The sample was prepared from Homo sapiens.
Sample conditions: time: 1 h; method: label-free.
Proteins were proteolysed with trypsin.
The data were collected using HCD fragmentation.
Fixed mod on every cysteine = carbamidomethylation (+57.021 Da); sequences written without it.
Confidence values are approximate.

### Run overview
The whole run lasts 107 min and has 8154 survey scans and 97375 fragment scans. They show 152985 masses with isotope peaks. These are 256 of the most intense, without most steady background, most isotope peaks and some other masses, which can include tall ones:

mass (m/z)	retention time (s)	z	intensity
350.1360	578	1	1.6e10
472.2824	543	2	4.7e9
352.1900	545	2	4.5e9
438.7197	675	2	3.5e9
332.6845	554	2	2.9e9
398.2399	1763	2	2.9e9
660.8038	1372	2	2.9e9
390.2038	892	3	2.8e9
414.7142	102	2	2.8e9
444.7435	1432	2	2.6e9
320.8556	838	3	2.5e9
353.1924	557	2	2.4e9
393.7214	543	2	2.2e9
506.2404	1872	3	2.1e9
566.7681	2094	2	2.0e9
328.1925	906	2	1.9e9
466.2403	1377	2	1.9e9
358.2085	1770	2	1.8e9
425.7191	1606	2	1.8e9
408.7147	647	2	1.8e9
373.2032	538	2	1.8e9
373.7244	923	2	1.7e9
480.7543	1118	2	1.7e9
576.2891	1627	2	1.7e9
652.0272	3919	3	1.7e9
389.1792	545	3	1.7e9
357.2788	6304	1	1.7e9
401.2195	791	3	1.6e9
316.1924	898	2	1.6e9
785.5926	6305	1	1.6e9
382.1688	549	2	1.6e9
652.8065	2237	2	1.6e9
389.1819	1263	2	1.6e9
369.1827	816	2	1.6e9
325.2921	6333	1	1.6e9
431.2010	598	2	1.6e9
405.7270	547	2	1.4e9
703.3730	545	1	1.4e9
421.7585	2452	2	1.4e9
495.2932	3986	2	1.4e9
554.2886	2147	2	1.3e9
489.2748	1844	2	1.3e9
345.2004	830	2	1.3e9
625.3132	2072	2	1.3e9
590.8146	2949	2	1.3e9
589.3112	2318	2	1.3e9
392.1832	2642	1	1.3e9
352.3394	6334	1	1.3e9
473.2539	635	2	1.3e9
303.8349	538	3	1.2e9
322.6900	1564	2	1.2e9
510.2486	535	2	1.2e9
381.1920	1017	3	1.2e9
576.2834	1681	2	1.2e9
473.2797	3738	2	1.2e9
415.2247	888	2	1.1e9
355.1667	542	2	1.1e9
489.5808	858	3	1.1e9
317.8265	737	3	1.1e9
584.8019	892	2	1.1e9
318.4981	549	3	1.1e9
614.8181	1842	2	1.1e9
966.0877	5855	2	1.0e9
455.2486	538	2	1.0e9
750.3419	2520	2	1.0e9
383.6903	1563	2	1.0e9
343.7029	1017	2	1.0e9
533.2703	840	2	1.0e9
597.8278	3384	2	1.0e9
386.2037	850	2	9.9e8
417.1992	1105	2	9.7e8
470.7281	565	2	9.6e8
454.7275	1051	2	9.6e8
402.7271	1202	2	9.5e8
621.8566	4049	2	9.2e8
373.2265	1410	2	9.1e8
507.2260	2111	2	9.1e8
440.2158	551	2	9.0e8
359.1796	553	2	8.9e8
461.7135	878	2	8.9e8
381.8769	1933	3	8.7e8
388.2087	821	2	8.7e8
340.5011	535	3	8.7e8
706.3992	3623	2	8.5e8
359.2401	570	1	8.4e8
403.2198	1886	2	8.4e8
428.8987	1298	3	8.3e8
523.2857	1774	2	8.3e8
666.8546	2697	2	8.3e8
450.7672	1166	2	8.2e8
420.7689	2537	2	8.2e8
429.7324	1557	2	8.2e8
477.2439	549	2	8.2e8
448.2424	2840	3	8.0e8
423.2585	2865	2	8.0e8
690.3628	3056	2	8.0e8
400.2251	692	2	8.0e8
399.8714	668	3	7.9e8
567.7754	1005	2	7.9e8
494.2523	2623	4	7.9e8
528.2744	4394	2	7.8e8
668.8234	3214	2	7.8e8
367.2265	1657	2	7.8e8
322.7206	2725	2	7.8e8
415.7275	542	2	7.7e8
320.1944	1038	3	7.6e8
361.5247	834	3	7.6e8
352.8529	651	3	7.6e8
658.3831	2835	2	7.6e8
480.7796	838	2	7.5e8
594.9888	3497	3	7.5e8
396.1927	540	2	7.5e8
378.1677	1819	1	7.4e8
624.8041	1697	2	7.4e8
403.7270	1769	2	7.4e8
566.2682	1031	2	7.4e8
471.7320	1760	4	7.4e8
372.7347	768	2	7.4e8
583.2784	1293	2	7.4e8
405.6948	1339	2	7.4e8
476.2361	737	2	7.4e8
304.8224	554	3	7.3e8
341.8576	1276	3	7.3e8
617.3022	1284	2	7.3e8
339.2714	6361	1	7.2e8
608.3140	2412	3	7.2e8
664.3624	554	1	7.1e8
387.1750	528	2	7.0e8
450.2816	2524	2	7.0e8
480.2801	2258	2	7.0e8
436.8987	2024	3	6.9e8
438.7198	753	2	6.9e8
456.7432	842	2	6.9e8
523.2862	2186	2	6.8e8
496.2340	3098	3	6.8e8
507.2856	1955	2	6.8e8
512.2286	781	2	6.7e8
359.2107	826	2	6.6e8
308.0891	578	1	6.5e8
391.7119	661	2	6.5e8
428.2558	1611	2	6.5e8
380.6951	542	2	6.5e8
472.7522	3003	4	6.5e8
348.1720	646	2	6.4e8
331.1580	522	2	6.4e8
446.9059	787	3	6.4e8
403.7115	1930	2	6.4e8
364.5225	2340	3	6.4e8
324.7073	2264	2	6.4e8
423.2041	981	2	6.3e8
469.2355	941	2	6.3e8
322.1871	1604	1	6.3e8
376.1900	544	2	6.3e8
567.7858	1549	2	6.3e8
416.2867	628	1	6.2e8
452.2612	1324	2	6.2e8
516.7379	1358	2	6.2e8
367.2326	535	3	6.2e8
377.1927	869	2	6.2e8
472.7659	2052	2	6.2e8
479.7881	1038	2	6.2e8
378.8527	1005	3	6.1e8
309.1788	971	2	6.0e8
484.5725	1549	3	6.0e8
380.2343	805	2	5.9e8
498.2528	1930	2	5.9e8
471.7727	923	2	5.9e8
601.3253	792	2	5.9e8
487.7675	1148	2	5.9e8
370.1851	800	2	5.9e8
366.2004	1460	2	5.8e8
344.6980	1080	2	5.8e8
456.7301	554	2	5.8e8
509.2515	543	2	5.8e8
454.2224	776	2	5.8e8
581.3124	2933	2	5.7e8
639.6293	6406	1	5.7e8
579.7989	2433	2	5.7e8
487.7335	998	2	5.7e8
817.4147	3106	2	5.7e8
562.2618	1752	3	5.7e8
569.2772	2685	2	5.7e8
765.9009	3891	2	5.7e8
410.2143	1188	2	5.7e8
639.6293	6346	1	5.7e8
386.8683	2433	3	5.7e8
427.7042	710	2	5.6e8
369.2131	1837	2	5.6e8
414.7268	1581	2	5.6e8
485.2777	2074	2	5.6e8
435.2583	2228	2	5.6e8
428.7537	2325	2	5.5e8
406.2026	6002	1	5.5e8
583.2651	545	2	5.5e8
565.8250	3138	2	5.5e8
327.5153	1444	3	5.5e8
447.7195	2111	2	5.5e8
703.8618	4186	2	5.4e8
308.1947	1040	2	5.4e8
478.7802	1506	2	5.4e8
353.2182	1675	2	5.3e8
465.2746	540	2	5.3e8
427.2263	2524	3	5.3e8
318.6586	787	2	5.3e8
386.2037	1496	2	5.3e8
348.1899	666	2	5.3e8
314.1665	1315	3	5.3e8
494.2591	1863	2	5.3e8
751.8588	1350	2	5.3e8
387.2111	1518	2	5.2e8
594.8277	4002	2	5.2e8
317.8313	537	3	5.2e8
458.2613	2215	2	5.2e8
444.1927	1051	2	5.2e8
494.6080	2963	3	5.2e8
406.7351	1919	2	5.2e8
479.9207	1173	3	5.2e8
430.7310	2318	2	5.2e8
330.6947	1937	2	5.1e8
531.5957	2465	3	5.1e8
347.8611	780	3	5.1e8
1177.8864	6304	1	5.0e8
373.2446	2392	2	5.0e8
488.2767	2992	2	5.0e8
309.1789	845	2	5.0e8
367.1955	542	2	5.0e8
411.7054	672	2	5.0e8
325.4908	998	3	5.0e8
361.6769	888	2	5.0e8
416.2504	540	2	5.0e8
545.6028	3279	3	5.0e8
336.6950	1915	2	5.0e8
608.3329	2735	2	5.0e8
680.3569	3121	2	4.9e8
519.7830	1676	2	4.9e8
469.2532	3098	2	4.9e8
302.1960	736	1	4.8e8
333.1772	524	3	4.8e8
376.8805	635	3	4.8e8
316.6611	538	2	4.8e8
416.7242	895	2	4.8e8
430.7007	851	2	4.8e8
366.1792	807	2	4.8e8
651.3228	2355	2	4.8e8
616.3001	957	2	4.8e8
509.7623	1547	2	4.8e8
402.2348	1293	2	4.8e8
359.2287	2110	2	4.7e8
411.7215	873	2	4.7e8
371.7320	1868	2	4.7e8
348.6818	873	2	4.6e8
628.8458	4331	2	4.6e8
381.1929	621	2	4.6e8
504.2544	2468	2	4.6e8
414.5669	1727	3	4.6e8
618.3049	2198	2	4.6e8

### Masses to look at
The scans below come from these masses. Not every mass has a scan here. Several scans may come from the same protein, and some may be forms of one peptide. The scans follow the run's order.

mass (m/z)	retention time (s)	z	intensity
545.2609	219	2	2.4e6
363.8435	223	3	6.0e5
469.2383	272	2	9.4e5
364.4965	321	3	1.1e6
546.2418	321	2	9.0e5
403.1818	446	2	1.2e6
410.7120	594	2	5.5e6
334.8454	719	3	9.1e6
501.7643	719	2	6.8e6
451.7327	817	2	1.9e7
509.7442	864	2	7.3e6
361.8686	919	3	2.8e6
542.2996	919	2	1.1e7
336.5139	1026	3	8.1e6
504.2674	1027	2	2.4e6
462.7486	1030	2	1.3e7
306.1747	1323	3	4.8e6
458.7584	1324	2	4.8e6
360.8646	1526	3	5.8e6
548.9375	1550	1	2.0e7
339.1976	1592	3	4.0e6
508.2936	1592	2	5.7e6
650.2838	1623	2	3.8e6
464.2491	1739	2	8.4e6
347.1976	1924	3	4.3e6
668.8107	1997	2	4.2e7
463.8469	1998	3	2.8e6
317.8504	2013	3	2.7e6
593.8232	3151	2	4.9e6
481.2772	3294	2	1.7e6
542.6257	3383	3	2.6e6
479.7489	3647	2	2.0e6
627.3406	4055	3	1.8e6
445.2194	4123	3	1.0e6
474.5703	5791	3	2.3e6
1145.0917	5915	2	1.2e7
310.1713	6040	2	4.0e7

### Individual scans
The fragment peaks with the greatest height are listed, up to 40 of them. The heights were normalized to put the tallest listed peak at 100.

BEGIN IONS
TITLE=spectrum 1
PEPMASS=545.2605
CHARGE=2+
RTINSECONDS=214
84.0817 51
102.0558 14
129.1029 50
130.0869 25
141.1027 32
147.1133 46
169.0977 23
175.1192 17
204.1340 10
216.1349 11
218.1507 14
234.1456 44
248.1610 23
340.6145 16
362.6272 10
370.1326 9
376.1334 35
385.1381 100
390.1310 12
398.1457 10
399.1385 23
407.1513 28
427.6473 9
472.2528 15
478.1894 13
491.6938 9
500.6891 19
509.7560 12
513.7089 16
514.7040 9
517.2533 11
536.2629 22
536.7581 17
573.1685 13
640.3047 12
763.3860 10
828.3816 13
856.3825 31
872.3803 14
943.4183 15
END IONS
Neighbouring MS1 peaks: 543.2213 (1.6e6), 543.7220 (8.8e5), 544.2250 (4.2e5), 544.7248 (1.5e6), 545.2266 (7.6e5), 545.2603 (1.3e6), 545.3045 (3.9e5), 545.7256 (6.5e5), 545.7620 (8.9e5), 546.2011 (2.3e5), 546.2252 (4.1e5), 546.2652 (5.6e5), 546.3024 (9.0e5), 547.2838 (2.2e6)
Potential peptides: {"RQPEESESK": "90%"}
Explained peaks:
Imm-K-17 84.08
Imm-E 102.06
y1-18 129.10
y1-17 130.09
y1 147.11
y2-18 216.13
y2 234.15
parent-18^2 536.26
b5 640.30
a7 828.38
b7 856.38
b8 943.42

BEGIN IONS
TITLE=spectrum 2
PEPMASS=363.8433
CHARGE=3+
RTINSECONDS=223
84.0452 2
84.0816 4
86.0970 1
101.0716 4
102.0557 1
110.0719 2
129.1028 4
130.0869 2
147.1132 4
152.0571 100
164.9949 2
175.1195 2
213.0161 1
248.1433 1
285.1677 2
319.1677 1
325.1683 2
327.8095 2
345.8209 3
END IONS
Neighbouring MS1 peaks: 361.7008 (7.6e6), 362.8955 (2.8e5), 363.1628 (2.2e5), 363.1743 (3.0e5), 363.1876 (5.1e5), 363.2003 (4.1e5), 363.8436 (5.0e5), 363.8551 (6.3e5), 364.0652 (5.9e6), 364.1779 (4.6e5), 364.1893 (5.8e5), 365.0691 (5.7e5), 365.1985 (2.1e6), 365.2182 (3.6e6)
Potential peptides: {"RQPEESESK": "90%"}
Explained peaks:
Imm-E-18 84.05
Imm-K-17 84.08
Imm-Q 101.07
Imm-E 102.06
y1-18 129.10
y1-17 130.09
y1 147.11
b2 285.17

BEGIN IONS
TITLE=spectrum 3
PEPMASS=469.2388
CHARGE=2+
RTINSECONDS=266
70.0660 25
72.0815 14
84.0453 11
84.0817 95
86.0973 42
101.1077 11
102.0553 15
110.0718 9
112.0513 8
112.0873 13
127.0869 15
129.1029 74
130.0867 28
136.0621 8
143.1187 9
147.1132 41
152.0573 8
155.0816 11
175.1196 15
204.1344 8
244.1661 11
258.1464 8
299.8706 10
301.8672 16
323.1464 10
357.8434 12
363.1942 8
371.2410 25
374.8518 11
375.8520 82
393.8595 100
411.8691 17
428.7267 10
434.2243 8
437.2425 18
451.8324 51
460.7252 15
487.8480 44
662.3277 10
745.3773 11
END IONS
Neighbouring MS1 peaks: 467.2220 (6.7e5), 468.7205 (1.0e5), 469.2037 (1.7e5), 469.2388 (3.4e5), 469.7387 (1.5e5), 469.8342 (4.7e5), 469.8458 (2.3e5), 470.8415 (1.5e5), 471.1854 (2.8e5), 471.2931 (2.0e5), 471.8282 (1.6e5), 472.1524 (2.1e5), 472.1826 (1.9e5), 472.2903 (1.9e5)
Potential peptides: {"KM(ox)EVASEK": "98%"}
Explained peaks:
Imm-V 72.08
Imm-E-18 84.05
Imm-K-17 84.08
a1 101.11
Imm-E 102.06
y1-18 129.10
y1-17 130.09
y1 147.11
y2-18 258.15
b6-17^2 323.15
y3 363.19
y4 434.22
parent-17^2 460.73
b6 662.33
y7-64 745.38

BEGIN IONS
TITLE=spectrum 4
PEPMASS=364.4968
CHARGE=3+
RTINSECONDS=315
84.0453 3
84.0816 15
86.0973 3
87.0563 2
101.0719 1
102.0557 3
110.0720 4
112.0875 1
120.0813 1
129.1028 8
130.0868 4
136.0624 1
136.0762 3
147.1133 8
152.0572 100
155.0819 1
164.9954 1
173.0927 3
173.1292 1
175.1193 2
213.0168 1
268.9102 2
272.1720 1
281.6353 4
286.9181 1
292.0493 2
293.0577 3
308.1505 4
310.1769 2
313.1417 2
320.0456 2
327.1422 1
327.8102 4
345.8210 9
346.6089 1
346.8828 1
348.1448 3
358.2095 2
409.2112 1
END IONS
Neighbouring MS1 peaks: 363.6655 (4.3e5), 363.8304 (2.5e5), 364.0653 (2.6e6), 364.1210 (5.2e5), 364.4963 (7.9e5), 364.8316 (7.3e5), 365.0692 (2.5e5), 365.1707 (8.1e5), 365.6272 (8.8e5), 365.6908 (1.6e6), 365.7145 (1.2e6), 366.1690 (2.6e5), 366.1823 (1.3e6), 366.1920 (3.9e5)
Potential peptides: {"AENQSHDYK": "90%"}
Explained peaks:
Imm-E-18 84.05
Imm-K-17 84.08
Imm-N 87.06
Imm-Q 101.07
Imm-E 102.06
Imm-H 110.07
y1-18 129.10
y1-17 130.09
Imm-Y 136.08
y1 147.11
a2 173.09
y4^2 281.64
y2 310.18

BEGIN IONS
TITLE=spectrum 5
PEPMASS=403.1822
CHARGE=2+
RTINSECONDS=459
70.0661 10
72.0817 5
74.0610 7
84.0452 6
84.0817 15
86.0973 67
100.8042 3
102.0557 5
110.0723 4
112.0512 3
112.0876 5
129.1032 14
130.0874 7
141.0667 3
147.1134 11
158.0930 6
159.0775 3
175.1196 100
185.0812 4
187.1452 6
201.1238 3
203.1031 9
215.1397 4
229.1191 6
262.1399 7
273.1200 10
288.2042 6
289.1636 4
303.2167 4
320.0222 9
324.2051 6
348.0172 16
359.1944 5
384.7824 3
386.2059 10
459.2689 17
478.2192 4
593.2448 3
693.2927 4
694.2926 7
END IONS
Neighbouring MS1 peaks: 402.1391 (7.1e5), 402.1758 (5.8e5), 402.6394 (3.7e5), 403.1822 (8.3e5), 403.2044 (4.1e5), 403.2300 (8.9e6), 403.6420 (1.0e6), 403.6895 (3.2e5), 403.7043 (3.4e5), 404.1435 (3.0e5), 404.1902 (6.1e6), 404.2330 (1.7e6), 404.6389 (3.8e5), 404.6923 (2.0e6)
Potential peptides: {"TEDTPDK": "85%", "something unlisted": "15%"}
Explained peaks:
Imm-P 70.07
a1 74.06
Imm-E-18 84.05
Imm-K-17 84.08
Imm-E 102.06
y1-18 129.10
y1-17 130.09
y1 147.11
a2 203.10
y2 262.14
y3 359.19

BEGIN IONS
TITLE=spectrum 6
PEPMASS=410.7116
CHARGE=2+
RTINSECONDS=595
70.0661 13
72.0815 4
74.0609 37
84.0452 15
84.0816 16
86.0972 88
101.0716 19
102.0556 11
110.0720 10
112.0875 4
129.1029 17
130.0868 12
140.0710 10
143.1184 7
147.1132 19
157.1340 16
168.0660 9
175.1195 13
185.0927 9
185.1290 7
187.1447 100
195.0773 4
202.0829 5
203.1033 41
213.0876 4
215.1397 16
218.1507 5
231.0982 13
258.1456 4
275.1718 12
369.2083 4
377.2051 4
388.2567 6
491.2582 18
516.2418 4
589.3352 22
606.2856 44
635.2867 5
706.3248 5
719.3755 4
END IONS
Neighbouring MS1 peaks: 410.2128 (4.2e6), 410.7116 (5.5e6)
Potential peptides: {"TLDSQTR": "95%"}
Explained peaks:
a1 74.06
Imm-Q-17 84.05
Imm-L/I 86.10
Imm-Q 101.07
Imm-R-17 112.09
y1 175.12
a2 187.14
b2 215.14
y4 491.26
y5 606.29
y6 719.38

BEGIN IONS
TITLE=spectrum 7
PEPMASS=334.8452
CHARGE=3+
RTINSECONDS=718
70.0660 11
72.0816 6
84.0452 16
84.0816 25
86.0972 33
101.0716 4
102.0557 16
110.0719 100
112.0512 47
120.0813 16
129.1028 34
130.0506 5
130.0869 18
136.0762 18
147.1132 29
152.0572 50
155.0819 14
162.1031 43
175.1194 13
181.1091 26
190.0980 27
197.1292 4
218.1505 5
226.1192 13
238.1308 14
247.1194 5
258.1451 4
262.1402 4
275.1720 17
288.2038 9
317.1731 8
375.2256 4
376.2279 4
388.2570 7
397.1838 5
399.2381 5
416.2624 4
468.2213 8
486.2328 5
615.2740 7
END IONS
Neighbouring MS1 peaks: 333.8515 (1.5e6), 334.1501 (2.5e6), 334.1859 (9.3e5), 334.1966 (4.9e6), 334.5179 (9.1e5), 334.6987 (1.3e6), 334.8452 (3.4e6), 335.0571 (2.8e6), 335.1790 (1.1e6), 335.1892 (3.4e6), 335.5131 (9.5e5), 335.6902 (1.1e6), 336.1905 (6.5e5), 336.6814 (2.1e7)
Potential peptides: {"EREAELGAK": "99%"}
Explained peaks:
Imm-E-18 84.05
Imm-K-17 84.08
Imm-L/I 86.10
a1 102.06
y1-18 129.10
y1-17 130.09
y1 147.11
y2 218.15
y3-17 258.15
y3 275.17
y4 388.26
b3-18 397.18
b4-18 468.22
b4 486.23
b5 615.27

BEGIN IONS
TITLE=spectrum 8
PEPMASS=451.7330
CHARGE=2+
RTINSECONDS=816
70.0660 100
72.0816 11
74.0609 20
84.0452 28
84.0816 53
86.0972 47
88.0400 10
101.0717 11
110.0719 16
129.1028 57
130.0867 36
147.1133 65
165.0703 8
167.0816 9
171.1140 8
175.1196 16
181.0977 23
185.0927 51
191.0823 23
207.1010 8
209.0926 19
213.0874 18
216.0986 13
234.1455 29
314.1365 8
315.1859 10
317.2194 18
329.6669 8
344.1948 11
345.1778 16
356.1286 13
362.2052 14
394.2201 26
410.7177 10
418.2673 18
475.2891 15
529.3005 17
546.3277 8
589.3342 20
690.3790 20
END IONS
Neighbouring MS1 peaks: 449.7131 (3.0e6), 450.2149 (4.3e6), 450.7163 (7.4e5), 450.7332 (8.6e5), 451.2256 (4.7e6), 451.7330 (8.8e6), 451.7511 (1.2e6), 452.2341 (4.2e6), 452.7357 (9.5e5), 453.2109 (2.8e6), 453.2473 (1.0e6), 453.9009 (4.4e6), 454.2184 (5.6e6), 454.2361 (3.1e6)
Potential peptides: {"DPTNIQSK": "99%"}
Explained peaks:
Imm-P 70.07
Imm-T 74.06
Imm-Q-17 84.05
Imm-K-17 84.08
Imm-L/I 86.10
a1 88.04
Imm-Q 101.07
y1-18 129.10
y1-17 130.09
y1 147.11
a2 185.09
b2 213.09
int(TN) 216.10
y2 234.15
b3 314.14
y3-18 344.19
y3-17 345.18
y3 362.21
y7^2 394.22
y4 475.29
y5 589.33
y6 690.38

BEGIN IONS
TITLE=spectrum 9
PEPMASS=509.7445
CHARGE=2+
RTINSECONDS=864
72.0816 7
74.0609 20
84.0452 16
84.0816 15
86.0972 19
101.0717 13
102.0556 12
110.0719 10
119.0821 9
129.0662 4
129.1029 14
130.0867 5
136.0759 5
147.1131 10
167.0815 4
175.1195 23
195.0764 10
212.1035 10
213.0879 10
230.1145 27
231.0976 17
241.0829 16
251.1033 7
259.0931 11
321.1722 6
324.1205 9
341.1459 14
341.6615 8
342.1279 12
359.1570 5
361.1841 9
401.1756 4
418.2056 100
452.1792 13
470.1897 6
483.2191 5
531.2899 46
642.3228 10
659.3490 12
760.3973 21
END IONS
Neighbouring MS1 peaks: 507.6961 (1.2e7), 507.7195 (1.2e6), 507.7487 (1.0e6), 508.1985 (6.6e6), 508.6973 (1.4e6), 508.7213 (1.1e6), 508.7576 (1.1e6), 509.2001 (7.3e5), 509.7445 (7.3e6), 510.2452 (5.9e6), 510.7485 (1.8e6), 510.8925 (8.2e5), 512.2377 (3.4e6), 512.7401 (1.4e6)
Potential peptides: {"EETQIGGER": "99%"}
Explained peaks:
Imm-T 74.06
Imm-E-18 84.05
Imm-L/I 86.10
Imm-Q 101.07
a1 102.06
y1 175.12
int(TQ-18) 212.10
int(TQ) 230.11
a2 231.10
b2-18 241.08
b2 259.09
y6-18^2 321.17
int(ETQ-18) 341.15
b3-18 342.13
int(ETQ) 359.16
y3 361.18
y4-17 401.18
y4 418.21
b4-18 470.19
y5 531.29
y6-17 642.32
y6 659.35
y7 760.40

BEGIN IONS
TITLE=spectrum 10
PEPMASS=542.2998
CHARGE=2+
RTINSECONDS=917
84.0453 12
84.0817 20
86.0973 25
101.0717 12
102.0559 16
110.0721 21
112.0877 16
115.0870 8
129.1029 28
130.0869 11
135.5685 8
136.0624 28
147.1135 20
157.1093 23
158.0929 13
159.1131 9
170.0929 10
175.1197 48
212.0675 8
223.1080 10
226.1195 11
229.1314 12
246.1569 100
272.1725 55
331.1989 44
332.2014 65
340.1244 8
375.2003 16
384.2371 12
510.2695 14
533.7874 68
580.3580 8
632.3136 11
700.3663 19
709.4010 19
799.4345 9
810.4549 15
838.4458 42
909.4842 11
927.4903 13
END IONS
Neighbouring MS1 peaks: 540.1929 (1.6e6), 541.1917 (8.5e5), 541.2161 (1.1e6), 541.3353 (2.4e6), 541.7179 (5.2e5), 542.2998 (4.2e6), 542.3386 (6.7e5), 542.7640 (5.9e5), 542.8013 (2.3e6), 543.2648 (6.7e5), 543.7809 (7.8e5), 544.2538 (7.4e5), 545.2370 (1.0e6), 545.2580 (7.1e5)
Potential peptides: {"RQVPVEEAR": "99%"}
Explained peaks:
Imm-E-18 84.05
Imm-Q 101.07
Imm-E 102.06
Imm-R-17 112.09
y1-18 157.11
y1-17 158.09
y1 175.12
y2-17 229.13
y2 246.16
y3 375.20
b3 384.24
parent-17^2 533.79
b5 580.36
y6 700.37
b6 709.40
y7 799.43
a7 810.45
b7 838.45
b8 909.48
y8 927.49

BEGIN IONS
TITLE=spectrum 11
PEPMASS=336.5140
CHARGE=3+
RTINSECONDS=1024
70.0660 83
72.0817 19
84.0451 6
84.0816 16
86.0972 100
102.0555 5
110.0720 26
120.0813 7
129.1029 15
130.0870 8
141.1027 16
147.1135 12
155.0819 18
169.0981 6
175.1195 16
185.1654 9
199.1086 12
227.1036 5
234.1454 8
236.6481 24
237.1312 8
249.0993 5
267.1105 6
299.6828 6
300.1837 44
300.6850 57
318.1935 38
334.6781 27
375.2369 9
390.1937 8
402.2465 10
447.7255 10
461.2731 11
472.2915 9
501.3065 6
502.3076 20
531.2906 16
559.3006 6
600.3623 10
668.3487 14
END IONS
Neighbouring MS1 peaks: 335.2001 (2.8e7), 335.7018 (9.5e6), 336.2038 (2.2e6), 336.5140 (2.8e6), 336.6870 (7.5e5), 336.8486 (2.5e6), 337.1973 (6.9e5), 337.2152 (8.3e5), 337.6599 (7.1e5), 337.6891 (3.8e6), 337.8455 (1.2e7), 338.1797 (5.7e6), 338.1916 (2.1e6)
Potential peptides: {"LPEHEINR": "99%"}
Explained peaks:
Imm-P 70.07
Imm-E-18 84.05
Imm-L/I 86.10
Imm-E 102.06
Imm-H 110.07
y1 175.12
int(PE-28) 199.11
int(PE) 227.10
int(EH-18) 249.10
int(EH) 267.11
y5^2 334.68
y6-18^2 390.19
y3 402.25
y7^2 447.73
y4 531.29
y5 668.35

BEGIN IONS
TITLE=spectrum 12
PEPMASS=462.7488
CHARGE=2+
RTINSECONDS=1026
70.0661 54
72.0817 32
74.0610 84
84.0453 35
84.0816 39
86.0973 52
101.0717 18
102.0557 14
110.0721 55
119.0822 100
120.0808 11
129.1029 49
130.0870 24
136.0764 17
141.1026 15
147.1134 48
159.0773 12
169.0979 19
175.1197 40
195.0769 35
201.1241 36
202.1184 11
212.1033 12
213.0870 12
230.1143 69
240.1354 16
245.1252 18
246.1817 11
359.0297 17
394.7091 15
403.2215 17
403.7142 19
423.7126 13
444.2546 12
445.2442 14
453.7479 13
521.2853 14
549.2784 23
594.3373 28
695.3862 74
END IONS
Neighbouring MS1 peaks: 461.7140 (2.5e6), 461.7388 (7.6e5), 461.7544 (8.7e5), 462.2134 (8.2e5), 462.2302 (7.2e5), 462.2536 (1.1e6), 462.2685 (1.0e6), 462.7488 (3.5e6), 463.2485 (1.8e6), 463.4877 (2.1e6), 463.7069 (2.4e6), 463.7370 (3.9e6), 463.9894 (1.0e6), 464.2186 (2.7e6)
Potential peptides: {"ATGTRYAGK": "30%", "something unlisted": "70%"}
Explained peaks:
Imm-T 74.06
Imm-K-17 84.08
y1-18 129.10
y1-17 130.09
Imm-Y 136.08
y1 147.11
a3 202.12
b3-18 212.10
b3 230.11
parent-18^2 453.75
y5 594.34
y6 695.39

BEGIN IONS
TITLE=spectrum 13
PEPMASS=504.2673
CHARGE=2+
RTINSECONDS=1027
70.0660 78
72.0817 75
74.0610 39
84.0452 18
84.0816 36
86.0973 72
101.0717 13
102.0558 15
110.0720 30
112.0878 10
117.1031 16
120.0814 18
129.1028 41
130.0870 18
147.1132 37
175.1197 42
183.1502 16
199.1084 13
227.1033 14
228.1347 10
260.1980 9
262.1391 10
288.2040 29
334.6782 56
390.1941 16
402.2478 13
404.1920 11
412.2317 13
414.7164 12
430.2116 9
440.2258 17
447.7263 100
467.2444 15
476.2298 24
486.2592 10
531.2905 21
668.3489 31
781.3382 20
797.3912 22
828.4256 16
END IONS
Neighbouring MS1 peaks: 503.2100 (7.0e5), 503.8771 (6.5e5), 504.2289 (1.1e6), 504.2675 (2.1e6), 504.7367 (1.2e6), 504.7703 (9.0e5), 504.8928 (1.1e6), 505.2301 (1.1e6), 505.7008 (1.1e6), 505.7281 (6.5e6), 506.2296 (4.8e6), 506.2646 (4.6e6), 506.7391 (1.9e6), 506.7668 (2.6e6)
The same neutral mass as scan 11, at another charge and at about the same time. The peaks in common include scan 11's y1, y3, y4, y5, y5^2 and y7^2.
Potential peptides: {"LPEHEINR": "99%"}
Explained peaks:
Imm-P 70.07
Imm-E-18 84.05
Imm-L/I 86.10
Imm-E 102.06
Imm-H 110.07
Imm-R-17 112.09
y1 175.12
a2 183.15
int(PE-28) 199.11
int(PE) 227.10
int(IN) 228.13
y5^2 334.68
y6-18^2 390.19
y3 402.25
y7^2 447.73
y4 531.29
y5 668.35
y6 797.39

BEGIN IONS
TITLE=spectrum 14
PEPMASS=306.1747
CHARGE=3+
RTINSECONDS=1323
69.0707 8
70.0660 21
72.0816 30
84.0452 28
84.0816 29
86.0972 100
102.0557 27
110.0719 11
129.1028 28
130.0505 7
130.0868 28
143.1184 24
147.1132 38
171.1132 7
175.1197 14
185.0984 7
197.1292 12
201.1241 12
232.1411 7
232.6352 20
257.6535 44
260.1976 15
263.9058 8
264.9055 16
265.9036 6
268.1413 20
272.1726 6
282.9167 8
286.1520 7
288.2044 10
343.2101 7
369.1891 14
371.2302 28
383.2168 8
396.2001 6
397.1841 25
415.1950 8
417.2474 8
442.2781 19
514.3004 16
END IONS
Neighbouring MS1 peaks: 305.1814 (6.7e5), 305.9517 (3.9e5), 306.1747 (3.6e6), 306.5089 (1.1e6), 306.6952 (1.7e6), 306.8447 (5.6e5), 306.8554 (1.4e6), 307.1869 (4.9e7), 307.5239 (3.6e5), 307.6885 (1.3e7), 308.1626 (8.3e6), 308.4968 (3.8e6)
Potential peptides: {"ERELEIK": "70%", "ERELELK": "25%"}
Mass alone cannot separate the I and L versions.
Explained peaks under the best match:
Imm-E-18 84.05
Imm-K-17 84.08
Imm-L/I 86.10
a1 102.06
y1-18 129.10
y1-17 130.09
y1 147.11
y2 260.20
b2-18 268.14
b2 286.15
y3-18 371.23
b3-18 397.18
b3 415.20

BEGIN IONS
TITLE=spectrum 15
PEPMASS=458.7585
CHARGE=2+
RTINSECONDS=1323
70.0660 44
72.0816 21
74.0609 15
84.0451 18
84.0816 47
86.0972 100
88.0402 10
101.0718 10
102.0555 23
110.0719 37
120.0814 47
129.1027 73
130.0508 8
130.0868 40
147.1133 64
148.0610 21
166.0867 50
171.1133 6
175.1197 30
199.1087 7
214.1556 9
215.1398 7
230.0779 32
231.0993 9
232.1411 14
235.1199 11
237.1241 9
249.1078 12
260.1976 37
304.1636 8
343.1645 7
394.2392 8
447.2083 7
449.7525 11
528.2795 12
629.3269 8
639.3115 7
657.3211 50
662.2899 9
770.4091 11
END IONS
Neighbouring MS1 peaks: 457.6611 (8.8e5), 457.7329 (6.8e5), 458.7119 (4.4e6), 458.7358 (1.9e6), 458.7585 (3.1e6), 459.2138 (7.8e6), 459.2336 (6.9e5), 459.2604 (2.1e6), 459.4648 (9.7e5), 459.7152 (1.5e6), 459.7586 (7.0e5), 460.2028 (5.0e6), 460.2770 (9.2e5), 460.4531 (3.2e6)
Potential peptides: {"ERELEIK": "65%", "ERELELK": "25%"}
Mass alone cannot separate the I and L versions.
Explained peaks under the best match:
Imm-E-18 84.05
Imm-K-17 84.08
Imm-L/I 86.10
a1 102.06
y1-18 129.10
y1-17 130.09
y1 147.11
y2 260.20
y6^2 394.24
parent-18^2 449.75
b4 528.28
a5 629.33
b5-18 639.31
b5 657.32
b6 770.41

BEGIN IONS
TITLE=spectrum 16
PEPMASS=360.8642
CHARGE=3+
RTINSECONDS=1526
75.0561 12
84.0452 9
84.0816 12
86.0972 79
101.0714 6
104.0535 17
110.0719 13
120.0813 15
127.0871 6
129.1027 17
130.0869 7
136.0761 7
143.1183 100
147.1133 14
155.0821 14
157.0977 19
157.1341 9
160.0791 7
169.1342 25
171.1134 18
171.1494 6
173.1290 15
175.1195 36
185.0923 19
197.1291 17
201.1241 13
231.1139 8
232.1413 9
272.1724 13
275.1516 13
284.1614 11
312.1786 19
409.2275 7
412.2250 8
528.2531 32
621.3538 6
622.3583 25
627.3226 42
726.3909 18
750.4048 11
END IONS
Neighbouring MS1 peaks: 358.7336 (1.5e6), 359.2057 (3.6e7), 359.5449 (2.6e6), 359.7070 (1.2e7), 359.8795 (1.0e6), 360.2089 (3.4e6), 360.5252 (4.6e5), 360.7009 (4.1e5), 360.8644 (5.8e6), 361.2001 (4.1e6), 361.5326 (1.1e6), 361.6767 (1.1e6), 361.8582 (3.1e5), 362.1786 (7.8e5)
Potential peptides: {"GISPVVSEHR": "99%"}
Explained peaks:
Imm-E-18 84.05
Imm-L/I 86.10
Imm-H 110.07
a2 143.12
int(SP-28) 157.10
int(PV-28) 169.13
b2 171.11
int(IS-28) 173.13
y1 175.12
int(SP) 185.09
int(PV) 197.13
int(IS) 201.12
y7^3 275.15
int(SPV) 284.16
y2 312.18
y7^2 412.23
y4 528.25
b7-18 622.36
y5 627.32
y6 726.39

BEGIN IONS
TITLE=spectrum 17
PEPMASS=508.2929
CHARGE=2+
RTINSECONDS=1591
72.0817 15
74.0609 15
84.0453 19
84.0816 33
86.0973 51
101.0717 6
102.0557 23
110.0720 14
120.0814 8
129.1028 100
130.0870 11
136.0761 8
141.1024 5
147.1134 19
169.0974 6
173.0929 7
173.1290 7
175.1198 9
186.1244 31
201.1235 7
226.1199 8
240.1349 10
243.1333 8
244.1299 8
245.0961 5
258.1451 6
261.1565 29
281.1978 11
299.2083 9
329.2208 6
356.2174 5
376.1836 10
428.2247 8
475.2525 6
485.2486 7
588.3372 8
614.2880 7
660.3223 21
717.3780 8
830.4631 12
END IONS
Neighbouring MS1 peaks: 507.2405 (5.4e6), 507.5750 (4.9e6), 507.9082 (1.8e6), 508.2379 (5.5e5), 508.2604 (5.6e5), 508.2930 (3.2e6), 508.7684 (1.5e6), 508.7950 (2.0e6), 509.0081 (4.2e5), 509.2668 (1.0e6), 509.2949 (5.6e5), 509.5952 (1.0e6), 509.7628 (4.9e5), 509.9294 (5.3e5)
Potential peptides: {"GKLELVDNK": "99%"}
Explained peaks:
Imm-V 72.08
Imm-E-18 84.05
Imm-K-17 84.08
Imm-L/I 86.10
Imm-E 102.06
y1-18 129.10
y1-17 130.09
y1 147.11
b2-17 169.10
b2 186.12
int(LE) 243.13
y2-17 244.13
y2 261.16
b3-18 281.20
b3 299.21
int(LEL) 356.22
y3 376.18
y4 475.25
y5 588.34
y6 717.38
y7 830.46

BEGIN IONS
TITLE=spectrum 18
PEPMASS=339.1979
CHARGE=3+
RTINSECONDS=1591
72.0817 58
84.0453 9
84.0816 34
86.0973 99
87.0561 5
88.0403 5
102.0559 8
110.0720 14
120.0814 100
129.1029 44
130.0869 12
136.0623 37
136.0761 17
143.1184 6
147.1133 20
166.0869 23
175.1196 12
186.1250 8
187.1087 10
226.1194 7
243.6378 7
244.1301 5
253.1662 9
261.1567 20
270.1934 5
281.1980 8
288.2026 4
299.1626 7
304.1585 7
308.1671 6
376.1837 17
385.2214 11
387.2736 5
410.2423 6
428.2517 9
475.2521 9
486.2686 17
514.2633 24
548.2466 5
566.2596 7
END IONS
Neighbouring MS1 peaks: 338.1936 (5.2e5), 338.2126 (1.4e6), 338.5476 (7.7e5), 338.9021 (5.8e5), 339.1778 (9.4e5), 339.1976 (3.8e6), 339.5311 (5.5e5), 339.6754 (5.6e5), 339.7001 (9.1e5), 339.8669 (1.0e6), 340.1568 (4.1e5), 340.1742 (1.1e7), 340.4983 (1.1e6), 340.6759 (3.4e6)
Same neutral mass as scan 17, in a different charge state and at about the same time. Shared peaks include that scan's b2, y1, y2, y3 and y4.
Potential peptides: {"GKLELVDNK": "99%"}
Explained peaks:
Imm-V 72.08
Imm-E-18 84.05
Imm-K-17 84.08
Imm-L/I 86.10
Imm-N 87.06
Imm-D 88.04
Imm-E 102.06
y1-18 129.10
y1-17 130.09
y1 147.11
b2 186.13
y2-17 244.13
y2 261.16
b3-18 281.20
y3 376.18
b4-18 410.24
b4 428.25
y4 475.25

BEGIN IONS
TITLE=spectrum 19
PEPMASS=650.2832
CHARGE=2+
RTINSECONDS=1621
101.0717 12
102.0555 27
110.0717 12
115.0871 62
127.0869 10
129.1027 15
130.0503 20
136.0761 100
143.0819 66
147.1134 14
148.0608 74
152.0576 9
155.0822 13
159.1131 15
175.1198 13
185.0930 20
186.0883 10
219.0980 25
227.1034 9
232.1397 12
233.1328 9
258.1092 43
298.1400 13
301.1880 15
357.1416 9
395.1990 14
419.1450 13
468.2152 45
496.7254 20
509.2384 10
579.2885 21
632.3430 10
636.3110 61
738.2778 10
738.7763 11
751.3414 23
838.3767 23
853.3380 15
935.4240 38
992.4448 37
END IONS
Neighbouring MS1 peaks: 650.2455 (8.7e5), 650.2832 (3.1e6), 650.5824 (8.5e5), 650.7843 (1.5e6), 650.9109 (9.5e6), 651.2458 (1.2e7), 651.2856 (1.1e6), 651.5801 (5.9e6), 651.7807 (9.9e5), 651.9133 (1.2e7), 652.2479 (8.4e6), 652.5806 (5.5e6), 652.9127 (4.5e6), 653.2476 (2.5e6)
Potential peptides: {"SGYGPSDGPSYGR": "99%"}
Explained peaks:
int(GP-28) 127.09
Imm-Y 136.08
int(GP) 155.08
y1 175.12
int(PS) 185.09
y2 232.14
int(GPSD) 357.14
y3 395.20
y9^2 468.22
y10^2 496.73
y5 579.29
y6 636.31
y7 751.34
y8 838.38
y9 935.42
y10 992.44

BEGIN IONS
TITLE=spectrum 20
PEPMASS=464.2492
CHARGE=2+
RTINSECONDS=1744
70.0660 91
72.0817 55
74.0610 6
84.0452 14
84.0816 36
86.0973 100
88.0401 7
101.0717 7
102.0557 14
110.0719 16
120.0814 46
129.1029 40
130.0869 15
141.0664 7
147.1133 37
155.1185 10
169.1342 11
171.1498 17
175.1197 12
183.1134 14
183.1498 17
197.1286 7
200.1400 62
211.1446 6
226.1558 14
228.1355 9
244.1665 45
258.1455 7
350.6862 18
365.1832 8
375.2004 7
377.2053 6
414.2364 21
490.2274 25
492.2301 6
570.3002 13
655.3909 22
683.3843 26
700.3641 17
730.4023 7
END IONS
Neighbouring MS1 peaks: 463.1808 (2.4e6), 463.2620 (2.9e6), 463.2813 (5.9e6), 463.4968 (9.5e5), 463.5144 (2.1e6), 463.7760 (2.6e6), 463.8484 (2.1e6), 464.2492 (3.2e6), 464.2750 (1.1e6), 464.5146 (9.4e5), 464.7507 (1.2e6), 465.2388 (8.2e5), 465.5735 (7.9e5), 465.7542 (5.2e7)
Compared with scan 10, the neutral mass is about 156.10 Da lighter. Recurring here: scan 10's y1, y3 and y6. Shifted by that mass: scan 10's b3 to 228.14 (b2 here).
Potential peptides: {"QVPVEEAR": "85%", "something unlisted": "15%"}
Explained peaks:
Imm-P 70.07
Imm-V 72.08
Imm-E-18 84.05
a1 101.07
Imm-E 102.06
y1 175.12
a2 200.14
b2 228.14
y6^2 350.69
y3 375.20
y6 700.36

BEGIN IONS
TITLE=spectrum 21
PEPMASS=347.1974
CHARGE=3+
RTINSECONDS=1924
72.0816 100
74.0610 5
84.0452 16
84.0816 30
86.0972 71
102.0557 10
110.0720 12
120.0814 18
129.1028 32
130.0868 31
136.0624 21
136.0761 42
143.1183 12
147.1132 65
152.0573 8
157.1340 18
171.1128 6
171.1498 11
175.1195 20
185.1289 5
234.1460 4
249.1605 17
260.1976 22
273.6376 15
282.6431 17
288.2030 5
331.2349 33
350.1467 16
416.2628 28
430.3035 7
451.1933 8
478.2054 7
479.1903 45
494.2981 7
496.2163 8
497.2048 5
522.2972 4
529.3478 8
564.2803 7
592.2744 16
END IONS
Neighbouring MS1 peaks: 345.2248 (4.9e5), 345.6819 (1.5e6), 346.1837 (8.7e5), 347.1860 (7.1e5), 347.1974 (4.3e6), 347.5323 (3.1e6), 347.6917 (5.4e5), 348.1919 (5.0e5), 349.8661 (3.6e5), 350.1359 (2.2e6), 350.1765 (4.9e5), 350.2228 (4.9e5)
Potential peptides: {"ETHEIVALK": "95%"}
Explained peaks:
Imm-V 72.08
y1^2 74.06
Imm-E-18 84.05
Imm-K-17 84.08
Imm-L/I 86.10
a1 102.06
Imm-H 110.07
y1-18 129.10
y1-17 130.09
int(VA-28) 143.12
y1 147.11
int(AL-28) 157.13
int(VA) 171.11
int(AL) 185.13
y2 260.20
y3 331.23
b3-18 350.15
y4 430.30
b4-18 479.19
b4 497.20
b5-18 592.27

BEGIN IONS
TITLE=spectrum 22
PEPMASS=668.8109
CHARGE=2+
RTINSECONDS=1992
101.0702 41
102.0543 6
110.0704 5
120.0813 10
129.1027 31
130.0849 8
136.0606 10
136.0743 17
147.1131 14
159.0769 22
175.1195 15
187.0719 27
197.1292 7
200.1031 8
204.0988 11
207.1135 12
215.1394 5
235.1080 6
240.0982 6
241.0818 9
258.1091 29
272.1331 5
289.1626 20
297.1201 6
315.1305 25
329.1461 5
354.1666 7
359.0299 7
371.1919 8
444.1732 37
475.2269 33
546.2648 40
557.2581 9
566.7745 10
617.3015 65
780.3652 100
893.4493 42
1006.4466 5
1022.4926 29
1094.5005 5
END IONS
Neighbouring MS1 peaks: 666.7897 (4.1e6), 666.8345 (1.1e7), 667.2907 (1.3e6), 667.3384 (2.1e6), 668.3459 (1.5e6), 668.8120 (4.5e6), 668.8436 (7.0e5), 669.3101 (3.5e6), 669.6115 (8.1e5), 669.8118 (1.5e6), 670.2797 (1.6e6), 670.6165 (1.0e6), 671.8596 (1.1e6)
Potential peptides: {"DAQELYAAGENR": "99%"}
Explained peaks:
Imm-Q 101.07
Imm-E 102.05
Imm-Y 136.07
a2 159.08
y1 175.12
b2 187.07
int(AQ) 200.10
int(YA-28) 207.11
int(YA) 235.11
int(QE-18) 240.10
int(QE) 258.11
y2-17 272.13
y2 289.16
b3-18 297.12
b3 315.13
int(AQE) 329.15
int(QEL) 371.19
b4 444.17
y4 475.23
y5 546.26
b5 557.26
y10-18^2 566.77
y6 617.30
y7 780.37
y8 893.45
y9 1022.49

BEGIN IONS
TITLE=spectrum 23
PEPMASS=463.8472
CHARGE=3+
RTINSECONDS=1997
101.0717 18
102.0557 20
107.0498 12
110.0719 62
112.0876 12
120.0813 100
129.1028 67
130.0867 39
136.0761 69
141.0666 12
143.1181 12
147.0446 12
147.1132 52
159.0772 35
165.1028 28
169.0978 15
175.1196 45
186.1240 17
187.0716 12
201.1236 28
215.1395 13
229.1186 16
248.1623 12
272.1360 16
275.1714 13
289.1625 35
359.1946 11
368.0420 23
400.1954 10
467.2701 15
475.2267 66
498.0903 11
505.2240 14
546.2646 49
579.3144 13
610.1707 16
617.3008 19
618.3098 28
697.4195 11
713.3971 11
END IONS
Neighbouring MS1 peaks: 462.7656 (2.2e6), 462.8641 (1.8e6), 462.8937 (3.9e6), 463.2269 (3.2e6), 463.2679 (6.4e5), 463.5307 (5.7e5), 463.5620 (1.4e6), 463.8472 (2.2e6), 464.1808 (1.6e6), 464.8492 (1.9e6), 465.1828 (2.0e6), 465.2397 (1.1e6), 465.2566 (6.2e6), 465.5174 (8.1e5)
Against scan 22, this peptide measures about 52.91 Da heavier. Shared peaks include that scan's y1, y2, y4, y5 and y6. Moved by the same mass: that scan's b3 to 368.04, b5 to 610.17.
Potential peptides: {"DAQELYAAGENR plus an iron(III) ion in place of three protons (+52.911 Da), site not determined": "90%"}
Explained peaks:
Imm-Q 101.07
Imm-E 102.06
Imm-R-17 112.09
Imm-Y 136.08
y1 175.12
y2-17 272.14
y2 289.16
b3 368.04
y3-18 400.20
y4 475.23
y5 546.26
b5 610.17
y6 617.30

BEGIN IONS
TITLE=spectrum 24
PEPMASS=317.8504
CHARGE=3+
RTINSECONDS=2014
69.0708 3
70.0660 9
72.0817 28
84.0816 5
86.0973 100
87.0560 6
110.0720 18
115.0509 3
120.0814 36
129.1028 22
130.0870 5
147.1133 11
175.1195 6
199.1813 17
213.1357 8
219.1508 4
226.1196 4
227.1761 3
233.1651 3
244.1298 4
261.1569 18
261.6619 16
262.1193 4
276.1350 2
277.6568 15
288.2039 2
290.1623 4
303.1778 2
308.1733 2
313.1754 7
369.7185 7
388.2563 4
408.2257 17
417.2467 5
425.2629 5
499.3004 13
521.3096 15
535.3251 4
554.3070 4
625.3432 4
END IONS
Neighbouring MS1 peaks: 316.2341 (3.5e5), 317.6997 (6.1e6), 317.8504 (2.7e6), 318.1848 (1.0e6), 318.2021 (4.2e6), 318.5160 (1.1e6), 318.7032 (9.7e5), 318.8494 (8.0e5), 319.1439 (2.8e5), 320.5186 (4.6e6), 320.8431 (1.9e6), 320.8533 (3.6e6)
Potential peptides: {"GGVLAHLER": "99%"}
Explained peaks:
Imm-V 72.08
Imm-L/I 86.10
a2 87.06
Imm-H 110.07
b2 115.05
y1 175.12
y4^2 277.66
y5^2 313.18
y6^2 369.72
y3 417.25
y4 554.31
y5 625.34

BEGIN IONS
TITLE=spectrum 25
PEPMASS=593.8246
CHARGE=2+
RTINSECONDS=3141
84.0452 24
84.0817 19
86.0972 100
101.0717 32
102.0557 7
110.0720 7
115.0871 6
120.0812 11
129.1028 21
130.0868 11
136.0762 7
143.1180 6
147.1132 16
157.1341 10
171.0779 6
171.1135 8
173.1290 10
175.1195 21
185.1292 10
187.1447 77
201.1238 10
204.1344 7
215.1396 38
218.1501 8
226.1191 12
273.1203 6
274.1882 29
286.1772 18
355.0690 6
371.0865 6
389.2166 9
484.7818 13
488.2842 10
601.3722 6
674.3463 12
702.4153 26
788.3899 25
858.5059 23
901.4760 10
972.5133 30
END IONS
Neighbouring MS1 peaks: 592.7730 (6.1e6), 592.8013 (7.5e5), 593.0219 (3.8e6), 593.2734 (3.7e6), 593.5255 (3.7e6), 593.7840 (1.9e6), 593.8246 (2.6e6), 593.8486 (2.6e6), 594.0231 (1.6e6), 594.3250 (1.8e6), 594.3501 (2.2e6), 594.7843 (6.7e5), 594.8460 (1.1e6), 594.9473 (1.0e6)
Potential peptides: {"TIALNGVEDVR": "99%"}
Explained peaks:
Imm-E-18 84.05
Imm-L/I 86.10
Imm-E 102.06
int(IA-28) 157.13
y1 175.12
int(IA) 185.13
a2 187.14
b2 215.14
y2 274.19
b3 286.18
y3 389.22
y6 674.35
y7 788.39
y8 901.48
y9 972.51
Apparently also in the isolation window: LSQGVTLVVDR [z=2] - b2 201.12, y4 488.28, y5 601.37, y6 702.42, y8 858.51

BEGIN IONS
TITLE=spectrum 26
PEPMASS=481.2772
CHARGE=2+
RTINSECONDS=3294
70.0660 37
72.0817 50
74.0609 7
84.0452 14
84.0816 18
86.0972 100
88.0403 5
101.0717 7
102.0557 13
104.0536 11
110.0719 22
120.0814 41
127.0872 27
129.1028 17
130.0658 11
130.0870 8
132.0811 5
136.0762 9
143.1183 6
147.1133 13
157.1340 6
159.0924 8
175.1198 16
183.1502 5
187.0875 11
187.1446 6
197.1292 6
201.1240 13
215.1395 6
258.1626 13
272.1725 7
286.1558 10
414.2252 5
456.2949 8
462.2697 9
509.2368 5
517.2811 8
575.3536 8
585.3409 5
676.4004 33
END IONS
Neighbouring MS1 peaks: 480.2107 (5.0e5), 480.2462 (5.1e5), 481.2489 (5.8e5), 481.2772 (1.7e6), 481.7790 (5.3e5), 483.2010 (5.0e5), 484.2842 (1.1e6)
Potential peptides: {"VWTITSVR": "98%"}
Explained peaks:
Imm-V 72.08
Imm-T 74.06
Imm-L/I 86.10
Imm-W 159.09
y1 175.12
int(TI-28) 187.14
int(TI-18) 197.13
int(TI) 215.14
a2 258.16
b2 286.16
y4 462.27
y5 575.35
y6 676.40

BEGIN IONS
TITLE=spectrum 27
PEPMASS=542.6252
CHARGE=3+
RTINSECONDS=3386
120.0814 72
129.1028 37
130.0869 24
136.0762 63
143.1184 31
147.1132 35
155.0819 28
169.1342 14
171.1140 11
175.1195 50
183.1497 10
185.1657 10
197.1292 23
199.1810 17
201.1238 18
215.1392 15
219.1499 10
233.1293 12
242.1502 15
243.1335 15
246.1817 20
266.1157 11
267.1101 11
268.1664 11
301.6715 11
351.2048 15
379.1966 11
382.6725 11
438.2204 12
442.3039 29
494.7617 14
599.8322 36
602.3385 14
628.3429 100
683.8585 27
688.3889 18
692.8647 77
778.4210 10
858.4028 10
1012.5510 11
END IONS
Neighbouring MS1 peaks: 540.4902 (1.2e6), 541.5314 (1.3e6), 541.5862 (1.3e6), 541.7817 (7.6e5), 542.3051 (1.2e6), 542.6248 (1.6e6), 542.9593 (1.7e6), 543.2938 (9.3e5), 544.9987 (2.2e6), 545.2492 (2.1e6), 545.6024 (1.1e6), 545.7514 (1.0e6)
Potential peptides: {"AGIEGPLLASDVGRDR": "90%"}
Explained peaks:
y1 175.12
b3 242.15
y4-18^2 243.13
int(GPL) 268.17
y5^2 301.67
y8^2 438.22
y9^2 494.76
y11^2 599.83
y5 602.34
y12^2 628.34
y13-18^2 683.86
y13^2 692.86
y8-17 858.40

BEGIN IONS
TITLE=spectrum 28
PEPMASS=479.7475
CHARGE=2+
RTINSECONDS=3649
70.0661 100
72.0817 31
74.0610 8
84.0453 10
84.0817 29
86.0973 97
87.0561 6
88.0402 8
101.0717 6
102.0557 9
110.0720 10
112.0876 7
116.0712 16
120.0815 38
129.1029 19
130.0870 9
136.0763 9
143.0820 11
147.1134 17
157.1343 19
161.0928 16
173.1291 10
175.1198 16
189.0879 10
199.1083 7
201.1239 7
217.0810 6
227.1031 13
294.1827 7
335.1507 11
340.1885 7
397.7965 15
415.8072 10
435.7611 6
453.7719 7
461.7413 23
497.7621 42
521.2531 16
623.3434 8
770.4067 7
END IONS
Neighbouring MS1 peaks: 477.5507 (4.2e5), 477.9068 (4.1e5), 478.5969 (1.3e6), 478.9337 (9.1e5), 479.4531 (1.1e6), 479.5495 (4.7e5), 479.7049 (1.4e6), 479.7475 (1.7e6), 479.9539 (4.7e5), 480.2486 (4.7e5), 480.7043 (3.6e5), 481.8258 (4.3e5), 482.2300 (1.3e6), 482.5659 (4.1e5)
Potential peptides: {"STFSEIFK": "65%", "something unlisted": "35%"}
Explained peaks:
Imm-T 74.06
Imm-E-18 84.05
Imm-K-17 84.08
Imm-L/I 86.10
Imm-E 102.06
Imm-F 120.08
y1-18 129.10
y1-17 130.09
y1 147.11
a2 161.09
b2 189.09
y2 294.18
y5 623.34
y6 770.41

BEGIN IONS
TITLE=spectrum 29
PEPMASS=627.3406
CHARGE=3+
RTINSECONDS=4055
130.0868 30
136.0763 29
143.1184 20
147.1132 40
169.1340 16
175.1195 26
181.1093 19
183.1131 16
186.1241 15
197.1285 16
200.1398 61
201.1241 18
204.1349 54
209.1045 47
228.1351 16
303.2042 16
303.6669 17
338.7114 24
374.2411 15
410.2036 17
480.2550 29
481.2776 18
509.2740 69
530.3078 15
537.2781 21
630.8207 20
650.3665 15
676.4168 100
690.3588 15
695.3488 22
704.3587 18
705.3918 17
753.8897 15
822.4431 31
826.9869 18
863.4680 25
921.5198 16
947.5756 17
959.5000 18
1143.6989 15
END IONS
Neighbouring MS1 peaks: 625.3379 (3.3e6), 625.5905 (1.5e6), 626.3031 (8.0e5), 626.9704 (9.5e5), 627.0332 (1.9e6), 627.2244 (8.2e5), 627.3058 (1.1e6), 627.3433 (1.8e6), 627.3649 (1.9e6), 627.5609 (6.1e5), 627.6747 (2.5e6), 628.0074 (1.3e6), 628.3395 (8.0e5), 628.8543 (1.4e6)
Potential peptides: {"HANTLITAVHDSFVAVGK": "99%"}
Explained peaks:
y1-17 130.09
y1 147.11
a2 181.11
y2-18 186.12
y2 204.13
b2 209.10
y3 303.20
y4 374.24
y9^2 480.26
b5 537.28
b12^2 630.82
b6 650.37
b13-18^2 695.35
b13^2 704.36
b14^2 753.89
b8 822.44
y17-17^2 863.47
b9 921.52
y9 959.50
Apparently also in the isolation window: NLPPSGAVPVTGIPPHVVK [z=3] - b2 228.14, b5 509.27, y6 676.42, y9 947.58, y11 1143.70

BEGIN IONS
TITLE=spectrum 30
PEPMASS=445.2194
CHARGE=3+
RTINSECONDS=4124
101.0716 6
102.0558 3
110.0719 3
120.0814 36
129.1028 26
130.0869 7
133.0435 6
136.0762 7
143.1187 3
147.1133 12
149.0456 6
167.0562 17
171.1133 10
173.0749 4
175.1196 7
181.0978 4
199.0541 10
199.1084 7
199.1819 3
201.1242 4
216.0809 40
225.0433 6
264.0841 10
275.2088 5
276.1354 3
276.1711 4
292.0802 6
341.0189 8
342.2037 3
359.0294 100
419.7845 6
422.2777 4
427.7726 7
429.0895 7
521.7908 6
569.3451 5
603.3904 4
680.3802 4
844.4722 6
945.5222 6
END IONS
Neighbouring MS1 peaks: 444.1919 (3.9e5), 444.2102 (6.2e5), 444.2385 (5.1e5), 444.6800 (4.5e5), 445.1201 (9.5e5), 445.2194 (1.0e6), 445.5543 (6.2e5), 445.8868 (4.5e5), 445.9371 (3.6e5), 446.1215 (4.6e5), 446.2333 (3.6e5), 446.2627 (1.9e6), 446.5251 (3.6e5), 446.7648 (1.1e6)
Potential peptides: {"CMPTFQFFKK": "99%"}
Explained peaks:
Imm-Q 101.07
Imm-F 120.08
y1-18 129.10
y1-17 130.09
a1 133.04
y1 147.11
a2 264.08
y2 275.21
b2 292.08
y3 422.28
y8^2 521.79
y4 569.35
y5-17 680.38
y6 844.47
y7 945.52

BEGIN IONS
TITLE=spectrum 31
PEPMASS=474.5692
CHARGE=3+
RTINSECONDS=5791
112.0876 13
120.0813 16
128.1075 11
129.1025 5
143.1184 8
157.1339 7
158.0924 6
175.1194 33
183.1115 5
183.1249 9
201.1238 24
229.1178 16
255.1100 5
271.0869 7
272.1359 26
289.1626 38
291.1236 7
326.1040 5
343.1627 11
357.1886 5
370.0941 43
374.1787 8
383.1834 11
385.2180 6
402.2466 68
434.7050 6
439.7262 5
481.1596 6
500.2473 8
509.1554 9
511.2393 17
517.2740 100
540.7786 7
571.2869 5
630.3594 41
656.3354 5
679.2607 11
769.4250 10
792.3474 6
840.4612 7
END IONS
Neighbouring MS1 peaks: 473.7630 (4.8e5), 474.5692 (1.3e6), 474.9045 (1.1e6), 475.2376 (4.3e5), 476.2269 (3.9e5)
Potential peptides: no peptide assigned

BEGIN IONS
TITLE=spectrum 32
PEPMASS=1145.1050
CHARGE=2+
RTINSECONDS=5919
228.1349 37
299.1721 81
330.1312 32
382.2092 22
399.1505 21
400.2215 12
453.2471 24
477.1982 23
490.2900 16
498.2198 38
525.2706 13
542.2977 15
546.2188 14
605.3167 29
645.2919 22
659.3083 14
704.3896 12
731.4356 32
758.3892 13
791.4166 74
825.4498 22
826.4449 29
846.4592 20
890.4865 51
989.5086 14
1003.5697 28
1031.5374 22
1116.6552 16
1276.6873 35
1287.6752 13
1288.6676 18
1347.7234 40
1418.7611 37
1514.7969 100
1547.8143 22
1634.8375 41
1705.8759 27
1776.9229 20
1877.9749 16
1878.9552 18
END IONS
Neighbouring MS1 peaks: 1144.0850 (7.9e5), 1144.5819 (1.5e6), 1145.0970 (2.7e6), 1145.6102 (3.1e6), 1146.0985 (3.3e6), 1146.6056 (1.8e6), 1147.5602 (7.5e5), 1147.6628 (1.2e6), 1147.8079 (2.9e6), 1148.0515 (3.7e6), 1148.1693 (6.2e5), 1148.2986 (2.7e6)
Potential peptides: {"INALTAASEAACLIVSVDETIK": "99%"}
Explained peaks:
b2 228.13
b3 299.17
int(NALT) 400.22
y4 490.29
y5 605.32
y6 704.39
y7 791.42
y8 890.49
y9 1003.57
y20^2 1031.54
y10 1116.66
y11 1276.69
y12 1347.72
y13 1418.76
y14 1547.81
y15 1634.84
y16 1705.88
y17 1776.92
y18 1877.97

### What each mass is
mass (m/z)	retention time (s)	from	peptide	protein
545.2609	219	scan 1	RQPEESESK	SON
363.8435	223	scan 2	RQPEESESK	SON
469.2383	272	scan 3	KM(ox)EVASEK	NUP50
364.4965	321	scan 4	AENQSHDYK	RIF1
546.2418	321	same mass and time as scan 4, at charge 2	AENQSHDYK	RIF1
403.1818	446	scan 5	TEDTPDK	NUP50
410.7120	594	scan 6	TLDSQTR	BAG6
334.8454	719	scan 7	EREAELGAK	PABPC4
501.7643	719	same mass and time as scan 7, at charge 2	EREAELGAK	PABPC4
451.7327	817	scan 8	DPTNIQSK	SPTAN1
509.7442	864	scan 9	EETQIGGER	CCT7
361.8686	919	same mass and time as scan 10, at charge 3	RQVPVEEAR	RALB
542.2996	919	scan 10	RQVPVEEAR	RALB
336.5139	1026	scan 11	LPEHEINR	STRN
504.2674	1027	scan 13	LPEHEINR	STRN
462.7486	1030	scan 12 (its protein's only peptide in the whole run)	ATGTRYAGK (only a guess)	HSD17B14, if the peptide is right (rests on one peptide)
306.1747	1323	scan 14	ERELEIK (I or L uncertain)	TRIP11 (or a close relative)
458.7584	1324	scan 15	ERELEIK (I or L uncertain)	TRIP11 (or a close relative)
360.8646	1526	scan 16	GISPVVSEHR	ATXN2
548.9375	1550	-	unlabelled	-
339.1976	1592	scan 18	GKLELVDNK	PRP4K
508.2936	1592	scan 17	GKLELVDNK	PRP4K
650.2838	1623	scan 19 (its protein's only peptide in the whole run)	SGYGPSDGPSYGR	BAG4 (rests on one peptide)
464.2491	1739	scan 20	QVPVEEAR	RALB
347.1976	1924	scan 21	ETHEIVALK	CDK5 (or a close relative)
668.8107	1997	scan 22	DAQELYAAGENR	ANXA11
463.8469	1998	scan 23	DAQELYAAGENR and an iron(III) ion in place of three protons (+52.911 Da), position not fixed by the fragments	ANXA11
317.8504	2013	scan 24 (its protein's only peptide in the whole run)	GGVLAHLER	CENPO (rests on one peptide)
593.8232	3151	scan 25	TIALNGVEDVR	TIMM50
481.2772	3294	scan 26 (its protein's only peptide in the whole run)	VWTITSVR	NOLC1 (rests on one peptide)
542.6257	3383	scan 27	AGIEGPLLASDVGRDR	SON
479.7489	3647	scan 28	STFSEIFK (uncertain)	TKT, if the peptide is right
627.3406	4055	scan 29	HANTLITAVHDSFVAVGK	RIF1
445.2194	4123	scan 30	CMPTFQFFKK	TXN
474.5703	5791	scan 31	unlabelled	-
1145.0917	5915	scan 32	INALTAASEAACLIVSVDETIK	CCT7
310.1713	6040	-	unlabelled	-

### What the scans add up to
- Scans 1, 2 and 27: 2 peptides of Protein SON (SON, P18583). These scans cover residues 131-139 and 1750-1765 of its 2426 residues.
- Scans 3 and 5: 2 peptides of Nuclear pore complex protein Nup50 (NUP50, Q9UKX7). These scans cover residues 243-257 of its 468 residues.
- Scans 4 and 29: 2 peptides of Telomere-associated protein RIF1 (RIF1, Q5UIP0). These scans cover residues 474-491 and 1597-1605 of its 2472 residues.
- Scans 9 and 32: 2 peptides of T-complex protein 1 subunit eta (CCT7, Q99832). These scans cover residues 349-357 and 500-521 of its 543 residues.
- Scans 10 and 20: 2 peptides of Ras-related protein Ral-B (RALB, P11234). These scans cover residues 136-144 of its 206 residues.